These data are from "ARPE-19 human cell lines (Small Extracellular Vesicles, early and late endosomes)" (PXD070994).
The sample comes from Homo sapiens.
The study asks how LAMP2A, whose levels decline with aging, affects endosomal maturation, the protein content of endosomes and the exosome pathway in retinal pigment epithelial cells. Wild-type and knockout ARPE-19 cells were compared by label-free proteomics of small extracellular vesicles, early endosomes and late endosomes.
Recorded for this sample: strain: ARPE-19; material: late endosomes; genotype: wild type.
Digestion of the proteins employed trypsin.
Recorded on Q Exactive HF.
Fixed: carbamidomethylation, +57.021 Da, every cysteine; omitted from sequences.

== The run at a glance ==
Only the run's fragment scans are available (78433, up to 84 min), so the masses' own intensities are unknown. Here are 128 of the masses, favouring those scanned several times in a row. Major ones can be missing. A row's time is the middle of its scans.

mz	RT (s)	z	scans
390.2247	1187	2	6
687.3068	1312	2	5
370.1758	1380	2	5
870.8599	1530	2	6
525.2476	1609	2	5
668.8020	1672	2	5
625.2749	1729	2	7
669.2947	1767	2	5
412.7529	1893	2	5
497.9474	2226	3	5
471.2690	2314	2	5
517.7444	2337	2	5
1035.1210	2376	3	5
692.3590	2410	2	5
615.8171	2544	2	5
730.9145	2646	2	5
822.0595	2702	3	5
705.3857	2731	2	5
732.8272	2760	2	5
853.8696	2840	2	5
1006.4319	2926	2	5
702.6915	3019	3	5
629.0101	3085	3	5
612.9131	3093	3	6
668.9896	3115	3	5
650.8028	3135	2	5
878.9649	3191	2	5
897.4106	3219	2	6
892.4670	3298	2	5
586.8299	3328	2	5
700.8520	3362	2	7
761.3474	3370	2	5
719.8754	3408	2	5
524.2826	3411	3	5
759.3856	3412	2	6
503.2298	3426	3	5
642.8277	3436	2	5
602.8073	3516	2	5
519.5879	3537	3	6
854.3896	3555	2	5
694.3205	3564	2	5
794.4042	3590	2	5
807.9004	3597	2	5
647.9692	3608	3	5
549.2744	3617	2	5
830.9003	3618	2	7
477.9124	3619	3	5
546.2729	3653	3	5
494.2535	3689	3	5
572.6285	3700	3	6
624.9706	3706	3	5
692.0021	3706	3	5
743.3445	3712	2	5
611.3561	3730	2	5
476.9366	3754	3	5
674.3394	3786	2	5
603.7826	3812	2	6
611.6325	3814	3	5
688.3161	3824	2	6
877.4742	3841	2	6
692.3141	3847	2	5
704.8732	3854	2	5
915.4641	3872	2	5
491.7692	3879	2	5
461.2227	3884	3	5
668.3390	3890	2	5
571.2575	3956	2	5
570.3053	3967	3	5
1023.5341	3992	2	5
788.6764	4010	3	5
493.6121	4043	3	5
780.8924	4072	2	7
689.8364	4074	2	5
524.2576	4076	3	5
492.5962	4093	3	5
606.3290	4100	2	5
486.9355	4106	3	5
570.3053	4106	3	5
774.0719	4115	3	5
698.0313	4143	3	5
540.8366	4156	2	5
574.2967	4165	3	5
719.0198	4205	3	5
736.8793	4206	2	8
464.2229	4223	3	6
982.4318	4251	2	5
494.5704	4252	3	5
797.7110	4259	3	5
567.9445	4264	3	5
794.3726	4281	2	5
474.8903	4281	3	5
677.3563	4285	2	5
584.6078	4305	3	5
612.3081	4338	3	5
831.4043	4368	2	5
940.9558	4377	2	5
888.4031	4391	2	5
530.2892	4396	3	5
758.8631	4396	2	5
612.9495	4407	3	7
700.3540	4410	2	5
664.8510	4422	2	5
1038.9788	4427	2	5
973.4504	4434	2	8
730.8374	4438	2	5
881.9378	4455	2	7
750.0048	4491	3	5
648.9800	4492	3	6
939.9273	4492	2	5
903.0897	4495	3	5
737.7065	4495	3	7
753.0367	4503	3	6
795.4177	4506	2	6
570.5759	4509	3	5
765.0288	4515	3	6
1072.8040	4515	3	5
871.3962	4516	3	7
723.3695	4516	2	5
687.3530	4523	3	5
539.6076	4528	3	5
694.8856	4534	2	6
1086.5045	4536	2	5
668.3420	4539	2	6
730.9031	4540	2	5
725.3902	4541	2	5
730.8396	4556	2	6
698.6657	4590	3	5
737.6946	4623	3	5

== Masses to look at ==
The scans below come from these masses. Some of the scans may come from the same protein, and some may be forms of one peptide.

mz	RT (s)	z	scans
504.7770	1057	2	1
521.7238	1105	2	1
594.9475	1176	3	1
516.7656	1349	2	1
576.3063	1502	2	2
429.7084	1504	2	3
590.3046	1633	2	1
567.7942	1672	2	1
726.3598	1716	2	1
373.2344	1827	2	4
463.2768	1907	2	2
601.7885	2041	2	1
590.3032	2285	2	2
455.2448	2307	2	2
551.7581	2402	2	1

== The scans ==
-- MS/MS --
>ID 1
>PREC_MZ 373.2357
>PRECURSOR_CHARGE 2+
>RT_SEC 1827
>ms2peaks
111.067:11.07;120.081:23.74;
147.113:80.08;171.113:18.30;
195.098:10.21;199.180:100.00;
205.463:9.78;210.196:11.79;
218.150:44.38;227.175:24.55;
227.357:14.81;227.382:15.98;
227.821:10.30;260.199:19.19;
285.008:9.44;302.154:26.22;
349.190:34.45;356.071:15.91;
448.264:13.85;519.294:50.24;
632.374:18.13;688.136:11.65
Suggested sequence: IIAVMAK, probability 99%
Protein: Sodium-coupled neutral amino acid transporter 7 (SLC38A7, Q9NVC3)
Identified fragments:
| m/z | ion |
|---|---|
| 147.11 | y1 |
| 171.11 | internal AV |
| 199.18 | a2 |
| 218.15 | y2 |
| 227.18 | b2 |
| 302.15 | internal AVM |
| 349.19 | y3 |
| 519.29 | y5 |
| 632.37 | y6 |

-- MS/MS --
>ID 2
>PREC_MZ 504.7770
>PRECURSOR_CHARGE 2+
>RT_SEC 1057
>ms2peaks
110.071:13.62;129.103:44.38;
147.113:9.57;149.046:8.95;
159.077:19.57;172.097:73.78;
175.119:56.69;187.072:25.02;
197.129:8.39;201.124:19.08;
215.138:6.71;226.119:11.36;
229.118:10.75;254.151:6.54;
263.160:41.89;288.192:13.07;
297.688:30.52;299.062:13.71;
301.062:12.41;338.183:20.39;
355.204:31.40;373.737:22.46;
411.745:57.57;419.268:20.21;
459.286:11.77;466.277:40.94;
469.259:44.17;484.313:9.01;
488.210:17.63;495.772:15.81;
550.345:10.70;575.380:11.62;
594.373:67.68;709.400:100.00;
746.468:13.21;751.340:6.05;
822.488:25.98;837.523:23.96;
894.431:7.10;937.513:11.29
Suggested sequence: ADIDKKYR, probability 99%
Protein: Lysosome-associated membrane glycoprotein 1 (LAMP1, P11279)
Identified fragments:
| m/z | ion |
|---|---|
| 159.08 | a2 |
| 175.12 | y1 |
| 187.07 | b2 |
| 201.12 | internal DI-28 |
| 229.12 | internal DI |
| 297.69 | y4(2+) |
| 338.18 | y2 |
| 355.20 | y5(2+) |
| 411.75 | y6(2+) |
| 466.28 | y3 |
| 469.26 | y7(2+) |
| 495.77 | prec-18(2+) |
| 594.37 | y4 |
| 709.40 | y5 |
| 822.49 | y6 |
| 937.51 | y7 |

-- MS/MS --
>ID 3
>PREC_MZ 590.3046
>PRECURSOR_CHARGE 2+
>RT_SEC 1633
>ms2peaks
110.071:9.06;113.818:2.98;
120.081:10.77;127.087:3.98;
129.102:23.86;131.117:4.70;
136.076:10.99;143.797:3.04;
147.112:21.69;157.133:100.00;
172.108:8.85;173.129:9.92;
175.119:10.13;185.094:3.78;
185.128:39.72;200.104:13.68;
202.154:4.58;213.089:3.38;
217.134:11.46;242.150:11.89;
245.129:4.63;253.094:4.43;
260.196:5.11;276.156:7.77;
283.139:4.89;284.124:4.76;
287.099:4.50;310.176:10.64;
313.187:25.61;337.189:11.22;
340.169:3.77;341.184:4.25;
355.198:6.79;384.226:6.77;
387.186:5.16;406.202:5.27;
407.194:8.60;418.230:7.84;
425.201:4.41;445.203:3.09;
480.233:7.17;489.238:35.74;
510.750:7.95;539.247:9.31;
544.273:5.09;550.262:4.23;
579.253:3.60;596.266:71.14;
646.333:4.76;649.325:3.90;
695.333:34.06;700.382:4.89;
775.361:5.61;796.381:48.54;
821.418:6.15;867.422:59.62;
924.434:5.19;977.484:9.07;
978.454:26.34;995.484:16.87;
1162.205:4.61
Suggested sequence: ALQATVGNS[+27.9949]YK, probability 90%
Protein: Lysosome-associated membrane glycoprotein 1 (LAMP1, P11279)
Identified fragments:
| m/z | ion |
|---|---|
| 129.10 | y1-18 |
| 136.08 | immonium Y |
| 147.11 | y1 |
| 157.13 | a2 |
| 172.11 | internal QA-28 |
| 185.13 | b2 |
| 200.10 | internal QA |
| 242.15 | internal LQ |
| 287.10 | internal GNS[+27.9949] |
| 310.18 | y2 |
| 313.19 | b3 |
| 384.23 | b4 |
| 407.19 | y3-18 |
| 425.20 | y3 |
| 489.24 | y9-18(2+) |
| 539.25 | y4 |
| 596.27 | y5 |
| 695.33 | y6 |
| 796.38 | y7 |
| 867.42 | y8 |
| 978.45 | y9-17 |
| 995.48 | y9 |

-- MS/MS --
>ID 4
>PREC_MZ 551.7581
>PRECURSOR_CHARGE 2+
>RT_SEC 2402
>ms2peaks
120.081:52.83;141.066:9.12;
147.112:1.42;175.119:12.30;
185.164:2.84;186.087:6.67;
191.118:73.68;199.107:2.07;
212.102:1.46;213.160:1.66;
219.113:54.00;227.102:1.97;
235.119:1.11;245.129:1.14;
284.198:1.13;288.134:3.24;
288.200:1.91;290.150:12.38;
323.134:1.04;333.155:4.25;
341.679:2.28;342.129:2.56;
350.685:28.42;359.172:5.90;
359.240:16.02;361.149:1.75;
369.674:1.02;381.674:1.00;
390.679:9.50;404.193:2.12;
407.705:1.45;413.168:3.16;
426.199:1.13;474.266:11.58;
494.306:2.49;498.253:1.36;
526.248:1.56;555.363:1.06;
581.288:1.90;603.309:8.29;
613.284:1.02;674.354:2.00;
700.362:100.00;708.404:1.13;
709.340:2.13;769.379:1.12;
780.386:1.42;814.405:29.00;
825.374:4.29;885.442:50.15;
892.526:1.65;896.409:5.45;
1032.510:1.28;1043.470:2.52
Suggested sequence: [-17.0265]-QNPAQFCVR, probability 90%
Protein: Reticulophagy regulator 2 (RETREG2, Q8NC44)
Identified fragments:
| m/z | ion |
|---|---|
| 120.08 | immonium F |
| 175.12 | y1 |
| 323.13 | b3 |
| 581.29 | y4 |
| 709.34 | y5 |
| 780.39 | y6 |
Apparently also in the isolation window: AFANPEDALR/2 at m/z 552.28, with b2 219.11, b3 290.15, y3 359.24, b4 404.19, y4 474.27, y5 603.31, y6 700.36, y7 814.41, y8 885.44, y9 1032.51

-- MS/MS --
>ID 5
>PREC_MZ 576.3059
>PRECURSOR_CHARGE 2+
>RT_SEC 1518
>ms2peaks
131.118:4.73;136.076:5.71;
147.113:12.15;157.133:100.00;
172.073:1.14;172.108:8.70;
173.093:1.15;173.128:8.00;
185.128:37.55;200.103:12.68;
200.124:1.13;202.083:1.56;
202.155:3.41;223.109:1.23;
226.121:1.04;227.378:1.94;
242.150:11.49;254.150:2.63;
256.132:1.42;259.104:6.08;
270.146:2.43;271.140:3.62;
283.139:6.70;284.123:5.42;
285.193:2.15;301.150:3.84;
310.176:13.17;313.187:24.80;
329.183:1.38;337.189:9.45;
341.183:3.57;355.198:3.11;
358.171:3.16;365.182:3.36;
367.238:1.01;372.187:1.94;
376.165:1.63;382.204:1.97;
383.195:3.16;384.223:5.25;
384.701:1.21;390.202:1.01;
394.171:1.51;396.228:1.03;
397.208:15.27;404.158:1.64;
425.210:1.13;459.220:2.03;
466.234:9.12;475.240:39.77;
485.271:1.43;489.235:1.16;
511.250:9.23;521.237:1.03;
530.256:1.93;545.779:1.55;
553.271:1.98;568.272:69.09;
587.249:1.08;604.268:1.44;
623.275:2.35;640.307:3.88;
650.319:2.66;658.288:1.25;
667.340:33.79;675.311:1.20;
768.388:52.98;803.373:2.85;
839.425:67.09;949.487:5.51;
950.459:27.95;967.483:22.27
Compared with scan 3, the neutral mass is about 28.00 Da lighter. Recurring here: that scan's b2, b3, b4, y1 and y2. Shifted by that mass: scan 3's y3 to 397.21, y4 to 511.25, y5 to 568.27, y6 to 667.34, y7 to 768.39.
Suggested sequence: ALQATVGNSYK, probability 99%
Protein: Lysosome-associated membrane glycoprotein 1 (LAMP1, P11279)
Identified fragments:
| m/z | ion |
|---|---|
| 136.08 | immonium Y |
| 147.11 | y1 |
| 157.13 | a2 |
| 172.07 | internal GN |
| 172.11 | internal QA-28 |
| 173.09 | internal AT |
| 185.13 | b2 |
| 200.10 | internal QA |
| 202.08 | internal NS |
| 242.15 | internal LQ |
| 259.10 | internal GNS |
| 271.14 | internal VGN |
| 283.14 | internal QAT-18 |
| 285.19 | a3 |
| 301.15 | internal QAT |
| 310.18 | y2 |
| 313.19 | b3 |
| 329.18 | internal ATVG |
| 358.17 | internal VGNS |
| 372.19 | internal TVGN |
| 384.22 | b4 |
| 384.70 | y7(2+) |
| 397.21 | y3 |
| 475.24 | y9-18(2+) |
| 485.27 | b5 |
| 511.25 | y4 |
| 568.27 | y5 |
| 650.32 | y6-17 |
| 667.34 | y6 |
| 768.39 | y7 |
| 839.43 | y8 |
| 950.46 | y9-17 |
| 967.48 | y9 |

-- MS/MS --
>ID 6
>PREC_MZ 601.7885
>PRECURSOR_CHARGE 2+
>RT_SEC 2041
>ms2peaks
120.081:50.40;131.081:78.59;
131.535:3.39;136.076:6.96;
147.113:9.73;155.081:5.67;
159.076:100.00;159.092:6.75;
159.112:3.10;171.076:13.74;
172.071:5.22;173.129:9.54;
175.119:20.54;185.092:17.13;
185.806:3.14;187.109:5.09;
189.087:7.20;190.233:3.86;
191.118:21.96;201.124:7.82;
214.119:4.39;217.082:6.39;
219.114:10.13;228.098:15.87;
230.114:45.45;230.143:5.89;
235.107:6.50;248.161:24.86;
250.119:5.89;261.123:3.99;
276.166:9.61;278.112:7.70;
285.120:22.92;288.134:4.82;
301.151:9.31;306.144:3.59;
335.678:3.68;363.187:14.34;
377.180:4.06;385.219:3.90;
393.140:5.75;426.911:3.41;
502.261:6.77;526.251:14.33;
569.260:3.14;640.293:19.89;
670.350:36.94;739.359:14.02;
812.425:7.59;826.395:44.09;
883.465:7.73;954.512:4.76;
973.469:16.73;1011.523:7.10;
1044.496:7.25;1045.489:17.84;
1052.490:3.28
Suggested sequence: SAAFSVNYDTK, probability 99%
Protein: Lysosome-associated membrane glycoprotein 1 (LAMP1, P11279)
Identified fragments:
| m/z | ion |
|---|---|
| 120.08 | immonium F |
| 131.08 | a2 |
| 136.08 | immonium Y |
| 147.11 | y1 |
| 159.08 | b2 |
| 159.11 | internal SV-28 |
| 187.11 | internal SV |
| 189.09 | internal DT-28 |
| 191.12 | internal AF-28 |
| 214.12 | internal VN |
| 217.08 | internal DT |
| 219.11 | internal AF |
| 230.11 | b3 |
| 235.11 | internal FS |
| 248.16 | y2 |
| 250.12 | internal NY-28 |
| 278.11 | internal NY |
| 288.13 | internal AFS-18 |
| 301.15 | internal SVN |
| 306.14 | internal AFS |
| 363.19 | y3 |
| 377.18 | b4 |
| 393.14 | internal NYD |
| 526.25 | y4 |
| 640.29 | y5 |
| 739.36 | y6 |
| 826.40 | y7 |
| 973.47 | y8 |
| 1044.50 | y9 |

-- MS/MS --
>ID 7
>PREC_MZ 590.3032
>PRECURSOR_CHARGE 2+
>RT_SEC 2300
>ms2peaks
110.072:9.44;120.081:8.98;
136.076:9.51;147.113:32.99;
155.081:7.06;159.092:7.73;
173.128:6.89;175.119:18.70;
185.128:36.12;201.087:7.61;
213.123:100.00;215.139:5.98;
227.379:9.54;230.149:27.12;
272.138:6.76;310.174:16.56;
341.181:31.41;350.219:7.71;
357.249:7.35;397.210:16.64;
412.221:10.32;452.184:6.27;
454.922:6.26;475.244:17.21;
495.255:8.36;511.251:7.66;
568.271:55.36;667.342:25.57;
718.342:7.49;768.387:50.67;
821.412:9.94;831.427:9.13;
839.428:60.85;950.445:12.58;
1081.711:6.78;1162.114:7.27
Relative to scan 5, this peptide measures about 27.99 Da heavier. Shared peaks include scan 5's y1, y2, y3, y4, y5, y6, y7 and y8. Moved by the same mass: scan 5's b2 to 213.12, b3 to 341.18, b4 to 412.22.
Suggested sequence: [+27.9949]-ALQATVGNSYK, probability 90%
Protein: Lysosome-associated membrane glycoprotein 1 (LAMP1, P11279)
Identified fragments:
| m/z | ion |
|---|---|
| 136.08 | immonium Y |
| 147.11 | y1 |
| 185.13 | a2 |
| 213.12 | b2 |
| 310.17 | y2 |
| 341.18 | b3 |
| 397.21 | y3 |
| 412.22 | b4 |
| 475.24 | y9-18(2+) |
| 495.26 | b5-18 |
| 511.25 | y4 |
| 568.27 | y5 |
| 667.34 | y6 |
| 768.39 | y7 |
| 821.41 | y8-18 |
| 839.43 | y8 |

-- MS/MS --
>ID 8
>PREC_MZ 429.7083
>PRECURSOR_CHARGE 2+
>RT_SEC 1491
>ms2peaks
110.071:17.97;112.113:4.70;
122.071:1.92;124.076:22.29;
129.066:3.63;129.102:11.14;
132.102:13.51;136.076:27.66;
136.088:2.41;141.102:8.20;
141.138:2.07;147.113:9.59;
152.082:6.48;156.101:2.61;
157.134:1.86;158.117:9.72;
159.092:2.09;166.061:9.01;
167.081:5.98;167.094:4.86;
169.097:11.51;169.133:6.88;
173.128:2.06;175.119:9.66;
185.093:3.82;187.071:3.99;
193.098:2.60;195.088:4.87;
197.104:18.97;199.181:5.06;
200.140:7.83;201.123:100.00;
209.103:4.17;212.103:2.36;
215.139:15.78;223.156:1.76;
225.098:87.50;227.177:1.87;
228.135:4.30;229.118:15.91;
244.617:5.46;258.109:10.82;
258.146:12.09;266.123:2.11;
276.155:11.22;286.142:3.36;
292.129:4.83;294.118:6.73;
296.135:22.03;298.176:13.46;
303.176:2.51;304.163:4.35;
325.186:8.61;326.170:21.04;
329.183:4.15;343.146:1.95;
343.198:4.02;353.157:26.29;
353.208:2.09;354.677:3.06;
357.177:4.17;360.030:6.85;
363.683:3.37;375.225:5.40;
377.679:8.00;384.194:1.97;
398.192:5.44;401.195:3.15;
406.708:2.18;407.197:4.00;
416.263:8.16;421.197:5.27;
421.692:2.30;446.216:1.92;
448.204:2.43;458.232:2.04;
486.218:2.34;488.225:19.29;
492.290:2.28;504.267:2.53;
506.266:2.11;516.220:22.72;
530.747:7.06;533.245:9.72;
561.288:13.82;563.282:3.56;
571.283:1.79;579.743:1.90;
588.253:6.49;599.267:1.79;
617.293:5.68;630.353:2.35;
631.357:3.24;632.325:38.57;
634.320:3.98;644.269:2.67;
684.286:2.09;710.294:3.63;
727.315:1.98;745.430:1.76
Suggested sequence: SHAGYQT[-18.0106]I, probability 90%
Protein: Lysosome-associated membrane glycoprotein 1 (LAMP1, P11279)
Identified fragments:
| m/z | ion |
|---|---|
| 110.07 | immonium H |
| 132.10 | y1 |
| 136.08 | immonium Y |
| 197.10 | a2 |
| 215.14 | y2 |
| 225.10 | b2 |
| 266.12 | internal HAG |
| 292.13 | internal AGY |
| 296.14 | b3 |
| 325.19 | y3-18 |
| 326.17 | y3-17 |
| 343.20 | y3 |
| 353.16 | b4 |
| 377.68 | y7-17(2+) |
| 421.20 | prec-17(2+) |
| 488.23 | a5 |
| 506.27 | y4 |
| 516.22 | b5 |
| 563.28 | y5 |
| 617.29 | y6-17 |
| 634.32 | y6 |
| 710.29 | b7-17 |
| 727.32 | b7 |

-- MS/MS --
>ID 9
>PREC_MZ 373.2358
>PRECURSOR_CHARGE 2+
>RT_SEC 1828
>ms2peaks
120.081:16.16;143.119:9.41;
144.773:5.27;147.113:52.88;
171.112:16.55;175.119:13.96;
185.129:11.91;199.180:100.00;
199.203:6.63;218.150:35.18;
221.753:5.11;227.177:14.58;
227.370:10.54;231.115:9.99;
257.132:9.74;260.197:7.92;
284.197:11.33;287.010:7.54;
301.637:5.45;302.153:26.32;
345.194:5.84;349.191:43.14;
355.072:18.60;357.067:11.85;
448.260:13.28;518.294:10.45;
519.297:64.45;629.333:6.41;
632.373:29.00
Same precursor as scan 1 and at about the same time. Recurring here: scan 1's b2, y1, y2, y3 and y5.
Suggested sequence: IIAVMAK, probability 99%
Protein: Sodium-coupled neutral amino acid transporter 7 (SLC38A7, Q9NVC3)
Identified fragments:
| m/z | ion |
|---|---|
| 143.12 | internal AV-28 |
| 147.11 | y1 |
| 171.11 | internal AV |
| 185.13 | internal IA |
| 199.18 | a2 |
| 218.15 | y2 |
| 227.18 | b2 |
| 231.12 | internal VM |
| 284.20 | internal IAV |
| 302.15 | internal AVM |
| 349.19 | y3 |
| 448.26 | y4 |
| 519.30 | y5 |

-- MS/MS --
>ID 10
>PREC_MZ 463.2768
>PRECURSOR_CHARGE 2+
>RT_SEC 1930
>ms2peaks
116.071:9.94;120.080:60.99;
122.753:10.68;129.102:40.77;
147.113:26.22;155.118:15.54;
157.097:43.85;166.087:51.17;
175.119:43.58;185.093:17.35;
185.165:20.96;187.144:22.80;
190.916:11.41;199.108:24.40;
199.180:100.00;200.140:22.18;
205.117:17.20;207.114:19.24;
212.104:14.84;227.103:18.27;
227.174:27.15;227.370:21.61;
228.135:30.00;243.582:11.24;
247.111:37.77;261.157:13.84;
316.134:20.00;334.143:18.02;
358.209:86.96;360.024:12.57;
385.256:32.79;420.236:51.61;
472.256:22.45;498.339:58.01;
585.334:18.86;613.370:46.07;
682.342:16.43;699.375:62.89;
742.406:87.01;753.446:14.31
Suggested sequence: LLNINPNK, probability 99%
Protein: Lysosome-associated membrane glycoprotein 1 (LAMP1, P11279)
Identified fragments:
| m/z | ion |
|---|---|
| 129.10 | y1-18 |
| 147.11 | y1 |
| 199.18 | a2 |
| 227.17 | b2 |
| 261.16 | y2 |
| 358.21 | y3 |
| 472.26 | y4 |
| 585.33 | y5 |
| 682.34 | y6-17 |
| 699.38 | y6 |
Apparently also in the isolation window: SPEDLPLR/2 at m/z 463.75, with y1 175.12, b2 185.09, y3 385.26, y4 498.34, y5 613.37, y6 742.41

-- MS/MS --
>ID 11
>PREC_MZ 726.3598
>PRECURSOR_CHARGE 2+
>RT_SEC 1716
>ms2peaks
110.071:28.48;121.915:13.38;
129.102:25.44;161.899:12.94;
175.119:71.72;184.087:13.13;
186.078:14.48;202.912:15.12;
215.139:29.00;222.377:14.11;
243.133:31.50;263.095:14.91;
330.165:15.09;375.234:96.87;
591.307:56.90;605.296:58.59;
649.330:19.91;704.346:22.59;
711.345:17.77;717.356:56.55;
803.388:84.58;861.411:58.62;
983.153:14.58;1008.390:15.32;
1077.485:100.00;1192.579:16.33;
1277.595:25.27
Suggested sequence: LESYRPDTDLSR, probability 99%
Protein: Cyclin-Y (CCNY, Q8ND76)
Identified fragments:
| m/z | ion |
|---|---|
| 175.12 | y1 |
| 215.14 | a2 |
| 243.13 | b2 |
| 330.17 | b3 |
| 375.23 | y3 |
| 591.31 | y5 |
| 605.30 | y10(2+) |
| 649.33 | b5 |
| 717.36 | prec-18(2+) |
| 803.39 | y7 |
| 861.41 | b7 |
| 1077.49 | b9 |
| 1277.60 | b11 |

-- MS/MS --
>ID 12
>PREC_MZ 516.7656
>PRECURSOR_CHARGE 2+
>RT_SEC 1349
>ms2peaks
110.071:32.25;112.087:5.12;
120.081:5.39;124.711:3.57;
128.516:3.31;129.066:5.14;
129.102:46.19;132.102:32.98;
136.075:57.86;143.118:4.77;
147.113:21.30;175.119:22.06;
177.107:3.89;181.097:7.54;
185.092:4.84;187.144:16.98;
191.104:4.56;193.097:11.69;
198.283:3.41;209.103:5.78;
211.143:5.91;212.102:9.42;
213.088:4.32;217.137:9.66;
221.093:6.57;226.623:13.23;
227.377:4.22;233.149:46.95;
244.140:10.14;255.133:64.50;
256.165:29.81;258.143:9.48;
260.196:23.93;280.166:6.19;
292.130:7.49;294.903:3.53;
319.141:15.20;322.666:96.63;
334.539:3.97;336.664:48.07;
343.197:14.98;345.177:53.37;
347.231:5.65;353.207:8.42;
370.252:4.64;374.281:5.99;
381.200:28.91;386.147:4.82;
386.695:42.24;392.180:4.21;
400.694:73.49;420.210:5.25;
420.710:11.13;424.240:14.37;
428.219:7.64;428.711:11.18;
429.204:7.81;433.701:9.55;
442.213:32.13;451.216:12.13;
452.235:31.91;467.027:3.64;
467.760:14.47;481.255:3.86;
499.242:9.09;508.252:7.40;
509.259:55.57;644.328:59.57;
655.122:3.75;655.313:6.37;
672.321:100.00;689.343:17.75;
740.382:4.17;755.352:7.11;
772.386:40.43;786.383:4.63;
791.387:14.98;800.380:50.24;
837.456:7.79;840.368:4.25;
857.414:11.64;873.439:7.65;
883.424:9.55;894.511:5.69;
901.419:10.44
Suggested sequence: RSHAGYQTI, probability 99%
Protein: Lysosome-associated membrane glycoprotein 1 (LAMP1, P11279)
Identified fragments:
| m/z | ion |
|---|---|
| 110.07 | immonium H |
| 112.09 | immonium R-17 |
| 129.07 | internal AG |
| 132.10 | y1 |
| 136.08 | immonium Y |
| 193.10 | internal GY-28 |
| 209.10 | internal HA |
| 221.09 | internal GY |
| 226.62 | b4(2+) |
| 233.15 | y2 |
| 244.14 | b2 |
| 255.13 | b5(2+) |
| 292.13 | internal YQ |
| 336.66 | b6(2+) |
| 343.20 | y3-18 |
| 353.21 | a3 |
| 381.20 | b3 |
| 392.18 | b7-17(2+) |
| 400.69 | b7(2+) |
| 424.24 | a4 |
| 442.21 | b8-18(2+) |
| 451.22 | b8(2+) |
| 452.24 | b4 |
| 508.25 | prec-17(2+) |
| 509.26 | b5 |
| 644.33 | a6 |
| 672.32 | b6 |
| 772.39 | a7 |
| 800.38 | b7 |
| 883.42 | b8-18 |
| 901.42 | b8 |

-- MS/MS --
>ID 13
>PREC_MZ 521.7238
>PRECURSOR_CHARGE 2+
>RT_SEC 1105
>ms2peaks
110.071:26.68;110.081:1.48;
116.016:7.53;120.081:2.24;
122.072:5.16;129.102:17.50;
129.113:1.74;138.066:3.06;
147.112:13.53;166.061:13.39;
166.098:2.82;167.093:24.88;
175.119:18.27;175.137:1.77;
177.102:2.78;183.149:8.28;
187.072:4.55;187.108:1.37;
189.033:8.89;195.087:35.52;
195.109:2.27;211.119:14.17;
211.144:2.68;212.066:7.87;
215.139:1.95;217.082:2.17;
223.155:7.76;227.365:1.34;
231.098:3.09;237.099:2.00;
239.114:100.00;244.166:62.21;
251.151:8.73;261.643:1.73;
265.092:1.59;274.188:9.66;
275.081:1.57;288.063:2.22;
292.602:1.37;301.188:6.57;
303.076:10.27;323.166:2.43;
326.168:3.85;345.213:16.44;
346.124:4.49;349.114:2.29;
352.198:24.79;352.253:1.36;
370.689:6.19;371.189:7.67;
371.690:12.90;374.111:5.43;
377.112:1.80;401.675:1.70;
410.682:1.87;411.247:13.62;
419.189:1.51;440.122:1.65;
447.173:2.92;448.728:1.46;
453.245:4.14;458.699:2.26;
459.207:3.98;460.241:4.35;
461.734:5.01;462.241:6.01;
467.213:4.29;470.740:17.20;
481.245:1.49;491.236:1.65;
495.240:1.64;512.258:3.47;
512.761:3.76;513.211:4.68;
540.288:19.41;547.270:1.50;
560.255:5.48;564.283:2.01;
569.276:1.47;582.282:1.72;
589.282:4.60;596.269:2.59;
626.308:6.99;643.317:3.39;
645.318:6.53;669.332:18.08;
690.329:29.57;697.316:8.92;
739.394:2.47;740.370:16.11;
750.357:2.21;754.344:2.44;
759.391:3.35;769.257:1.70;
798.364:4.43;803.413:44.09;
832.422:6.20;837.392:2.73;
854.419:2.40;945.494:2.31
Suggested sequence: [+27.9949]-CNAEEHVR, probability 90%
Protein: Lysosome-associated membrane glycoprotein 1 (LAMP1, P11279)
Identified fragments:
| m/z | ion |
|---|---|
| 110.07 | immonium H |
| 129.11 | immonium R |
| 175.12 | y1 |
| 189.03 | b1 |
| 261.64 | y4-18(2+) |
| 274.19 | y2 |
| 275.08 | a2 |
| 303.08 | b2 |
| 326.17 | y5-18(2+) |
| 370.69 | y6(2+) |
| 374.11 | b3 |
| 411.25 | y3 |
| 513.21 | prec-17(2+) |
| 540.29 | y4 |
| 669.33 | y5 |
| 740.37 | y6 |
| 769.26 | b6 |
| 837.39 | y7-17 |
| 854.42 | y7 |

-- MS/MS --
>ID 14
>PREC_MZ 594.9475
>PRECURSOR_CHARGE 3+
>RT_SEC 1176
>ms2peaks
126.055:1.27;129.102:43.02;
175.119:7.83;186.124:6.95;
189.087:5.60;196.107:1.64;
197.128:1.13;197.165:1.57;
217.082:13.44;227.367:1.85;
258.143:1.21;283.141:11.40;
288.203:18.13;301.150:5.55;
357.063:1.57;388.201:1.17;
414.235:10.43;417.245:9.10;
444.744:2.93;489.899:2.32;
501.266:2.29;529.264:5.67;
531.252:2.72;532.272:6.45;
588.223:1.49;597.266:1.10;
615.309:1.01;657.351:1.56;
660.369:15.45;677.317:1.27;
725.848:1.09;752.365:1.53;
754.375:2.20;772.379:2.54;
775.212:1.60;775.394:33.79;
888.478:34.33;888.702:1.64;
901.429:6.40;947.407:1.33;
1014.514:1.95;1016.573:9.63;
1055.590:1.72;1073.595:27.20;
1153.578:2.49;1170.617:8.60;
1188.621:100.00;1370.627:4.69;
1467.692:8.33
Suggested sequence: SEVPPDYDKHNPEQK, probability 90%
Protein: Cyclin-Y (CCNY, Q8ND76)
Identified fragments:
| m/z | ion |
|---|---|
| 129.10 | y1-18 |
| 189.09 | a2 |
| 217.08 | b2 |
| 258.14 | y2-17 |
| 489.90 | y12(3+) |
| 501.27 | y4 |
| 615.31 | y5 |
| 752.37 | y6 |
| 1370.63 | y11 |
| 1467.69 | y12 |

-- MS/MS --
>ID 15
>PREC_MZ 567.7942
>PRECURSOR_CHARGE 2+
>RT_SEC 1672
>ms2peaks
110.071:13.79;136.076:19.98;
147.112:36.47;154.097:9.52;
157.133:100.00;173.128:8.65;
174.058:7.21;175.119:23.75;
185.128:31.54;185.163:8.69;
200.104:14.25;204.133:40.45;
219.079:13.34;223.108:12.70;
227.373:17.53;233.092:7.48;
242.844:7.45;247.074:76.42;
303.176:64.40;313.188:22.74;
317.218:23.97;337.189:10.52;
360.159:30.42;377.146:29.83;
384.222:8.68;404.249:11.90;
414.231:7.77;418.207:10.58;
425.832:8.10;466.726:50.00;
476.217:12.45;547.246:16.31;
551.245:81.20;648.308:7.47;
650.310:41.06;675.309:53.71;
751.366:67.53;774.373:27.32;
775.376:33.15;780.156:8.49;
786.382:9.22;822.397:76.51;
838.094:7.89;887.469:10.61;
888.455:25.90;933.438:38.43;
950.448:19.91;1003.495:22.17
Compared with scan 5, this peptide measures about 17.02 Da lighter. Recurring here: that scan's b2, b3, b4 and y1. Shifted by that mass: that scan's y5 to 551.25, y6 to 650.31, y7 to 751.37, y8 to 822.40, y9 to 950.45.
Suggested sequence: ALQATVGN[-17.0265]SYK, probability 70%
Protein: Lysosome-associated membrane glycoprotein 1 (LAMP1, P11279), if the peptide is right
Identified fragments:
| m/z | ion |
|---|---|
| 136.08 | immonium Y |
| 147.11 | y1 |
| 157.13 | a2 |
| 185.13 | b2 |
| 200.10 | internal QA |
| 313.19 | b3 |
| 384.22 | b4 |
| 414.23 | internal LQAT |
| 466.73 | y9-18(2+) |
| 476.22 | y4-18 |
| 551.25 | y5 |
| 650.31 | y6 |
| 751.37 | y7 |
| 822.40 | y8 |
| 933.44 | y9-17 |
| 950.45 | y9 |

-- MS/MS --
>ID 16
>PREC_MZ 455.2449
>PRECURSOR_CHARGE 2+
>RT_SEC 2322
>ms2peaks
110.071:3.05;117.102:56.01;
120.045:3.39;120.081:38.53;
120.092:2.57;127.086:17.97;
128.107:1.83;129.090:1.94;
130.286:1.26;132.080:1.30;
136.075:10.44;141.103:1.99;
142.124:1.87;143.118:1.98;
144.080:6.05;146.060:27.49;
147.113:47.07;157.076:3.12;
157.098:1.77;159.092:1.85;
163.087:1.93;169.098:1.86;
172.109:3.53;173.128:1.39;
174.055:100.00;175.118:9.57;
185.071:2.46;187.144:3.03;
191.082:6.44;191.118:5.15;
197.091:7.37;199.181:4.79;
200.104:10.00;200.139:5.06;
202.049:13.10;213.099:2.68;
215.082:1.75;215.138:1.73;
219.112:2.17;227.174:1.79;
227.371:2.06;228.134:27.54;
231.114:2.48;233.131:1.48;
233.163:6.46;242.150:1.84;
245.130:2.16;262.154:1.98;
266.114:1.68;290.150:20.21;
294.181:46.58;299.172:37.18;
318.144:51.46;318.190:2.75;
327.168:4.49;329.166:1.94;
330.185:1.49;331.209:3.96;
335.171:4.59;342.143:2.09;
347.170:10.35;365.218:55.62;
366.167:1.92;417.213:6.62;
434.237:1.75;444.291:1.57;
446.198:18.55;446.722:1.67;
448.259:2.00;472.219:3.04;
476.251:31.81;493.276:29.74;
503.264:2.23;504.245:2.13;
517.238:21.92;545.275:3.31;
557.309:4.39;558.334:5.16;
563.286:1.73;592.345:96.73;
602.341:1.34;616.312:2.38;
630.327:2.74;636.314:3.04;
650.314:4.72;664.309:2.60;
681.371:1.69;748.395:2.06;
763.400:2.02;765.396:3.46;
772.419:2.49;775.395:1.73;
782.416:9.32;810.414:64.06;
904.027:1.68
Suggested sequence: VW[+31.9898]VQAFK, probability 90%
Protein: Lysosome-associated membrane glycoprotein 1 (LAMP1, P11279)
Identified fragments:
| m/z | ion |
|---|---|
| 120.08 | immonium F |
| 147.11 | y1 |
| 159.09 | immonium W |
| 172.11 | internal QA-28 |
| 191.12 | internal AF-28 |
| 200.10 | internal QA |
| 200.14 | internal VQ-28 |
| 219.11 | internal AF |
| 228.13 | internal VQ |
| 290.15 | a2 |
| 294.18 | y2 |
| 299.17 | internal VQA |
| 318.14 | b2 |
| 347.17 | internal QAF |
| 365.22 | y3 |
| 417.21 | b3 |
| 476.25 | y4-17 |
| 493.28 | y4 |
| 517.24 | internal W[+31.9898]VQA |
| 545.28 | b4 |
| 592.35 | y5 |
| 616.31 | b5 |
| 810.41 | y6 |

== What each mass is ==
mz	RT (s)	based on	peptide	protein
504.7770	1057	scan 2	ADIDKKYR	LAMP1
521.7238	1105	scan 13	[+27.9949]-CNAEEHVR	LAMP1
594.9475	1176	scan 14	SEVPPDYDKHNPEQK	CCNY
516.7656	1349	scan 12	RSHAGYQTI	LAMP1
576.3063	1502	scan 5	ALQATVGNSYK	LAMP1
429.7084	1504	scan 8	SHAGYQT[-18.0106]I	LAMP1
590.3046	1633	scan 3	ALQATVGNS[+27.9949]YK	LAMP1
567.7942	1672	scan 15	ALQATVGN[-17.0265]SYK (uncertain)	LAMP1, if the peptide is right
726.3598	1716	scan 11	LESYRPDTDLSR	CCNY
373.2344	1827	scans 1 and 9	IIAVMAK	SLC38A7
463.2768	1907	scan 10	LLNINPNK	LAMP1
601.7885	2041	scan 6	SAAFSVNYDTK	LAMP1
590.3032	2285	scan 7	[+27.9949]-ALQATVGNSYK	LAMP1
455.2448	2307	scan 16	VW[+31.9898]VQAFK	LAMP1
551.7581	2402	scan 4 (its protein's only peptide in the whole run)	[-17.0265]-QNPAQFCVR	RETREG2 (rests on one peptide)

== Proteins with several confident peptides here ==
- Scans 2, 3, 5, 6, 7, 8, 10, 12, 13 and 16: 8 peptides of Lysosome-associated membrane glycoprotein 1 (LAMP1, P11279). These scans cover residues 47-57, 147-154, 255-262, 327-345, 357-363 and 409-417 of its 417 residues. Scan 15 may belong here too.
- Scans 11 and 14: 2 peptides of Cyclin-Y (CCNY, Q8ND76). These scans cover residues 23-34 and 155-169 of its 341 residues.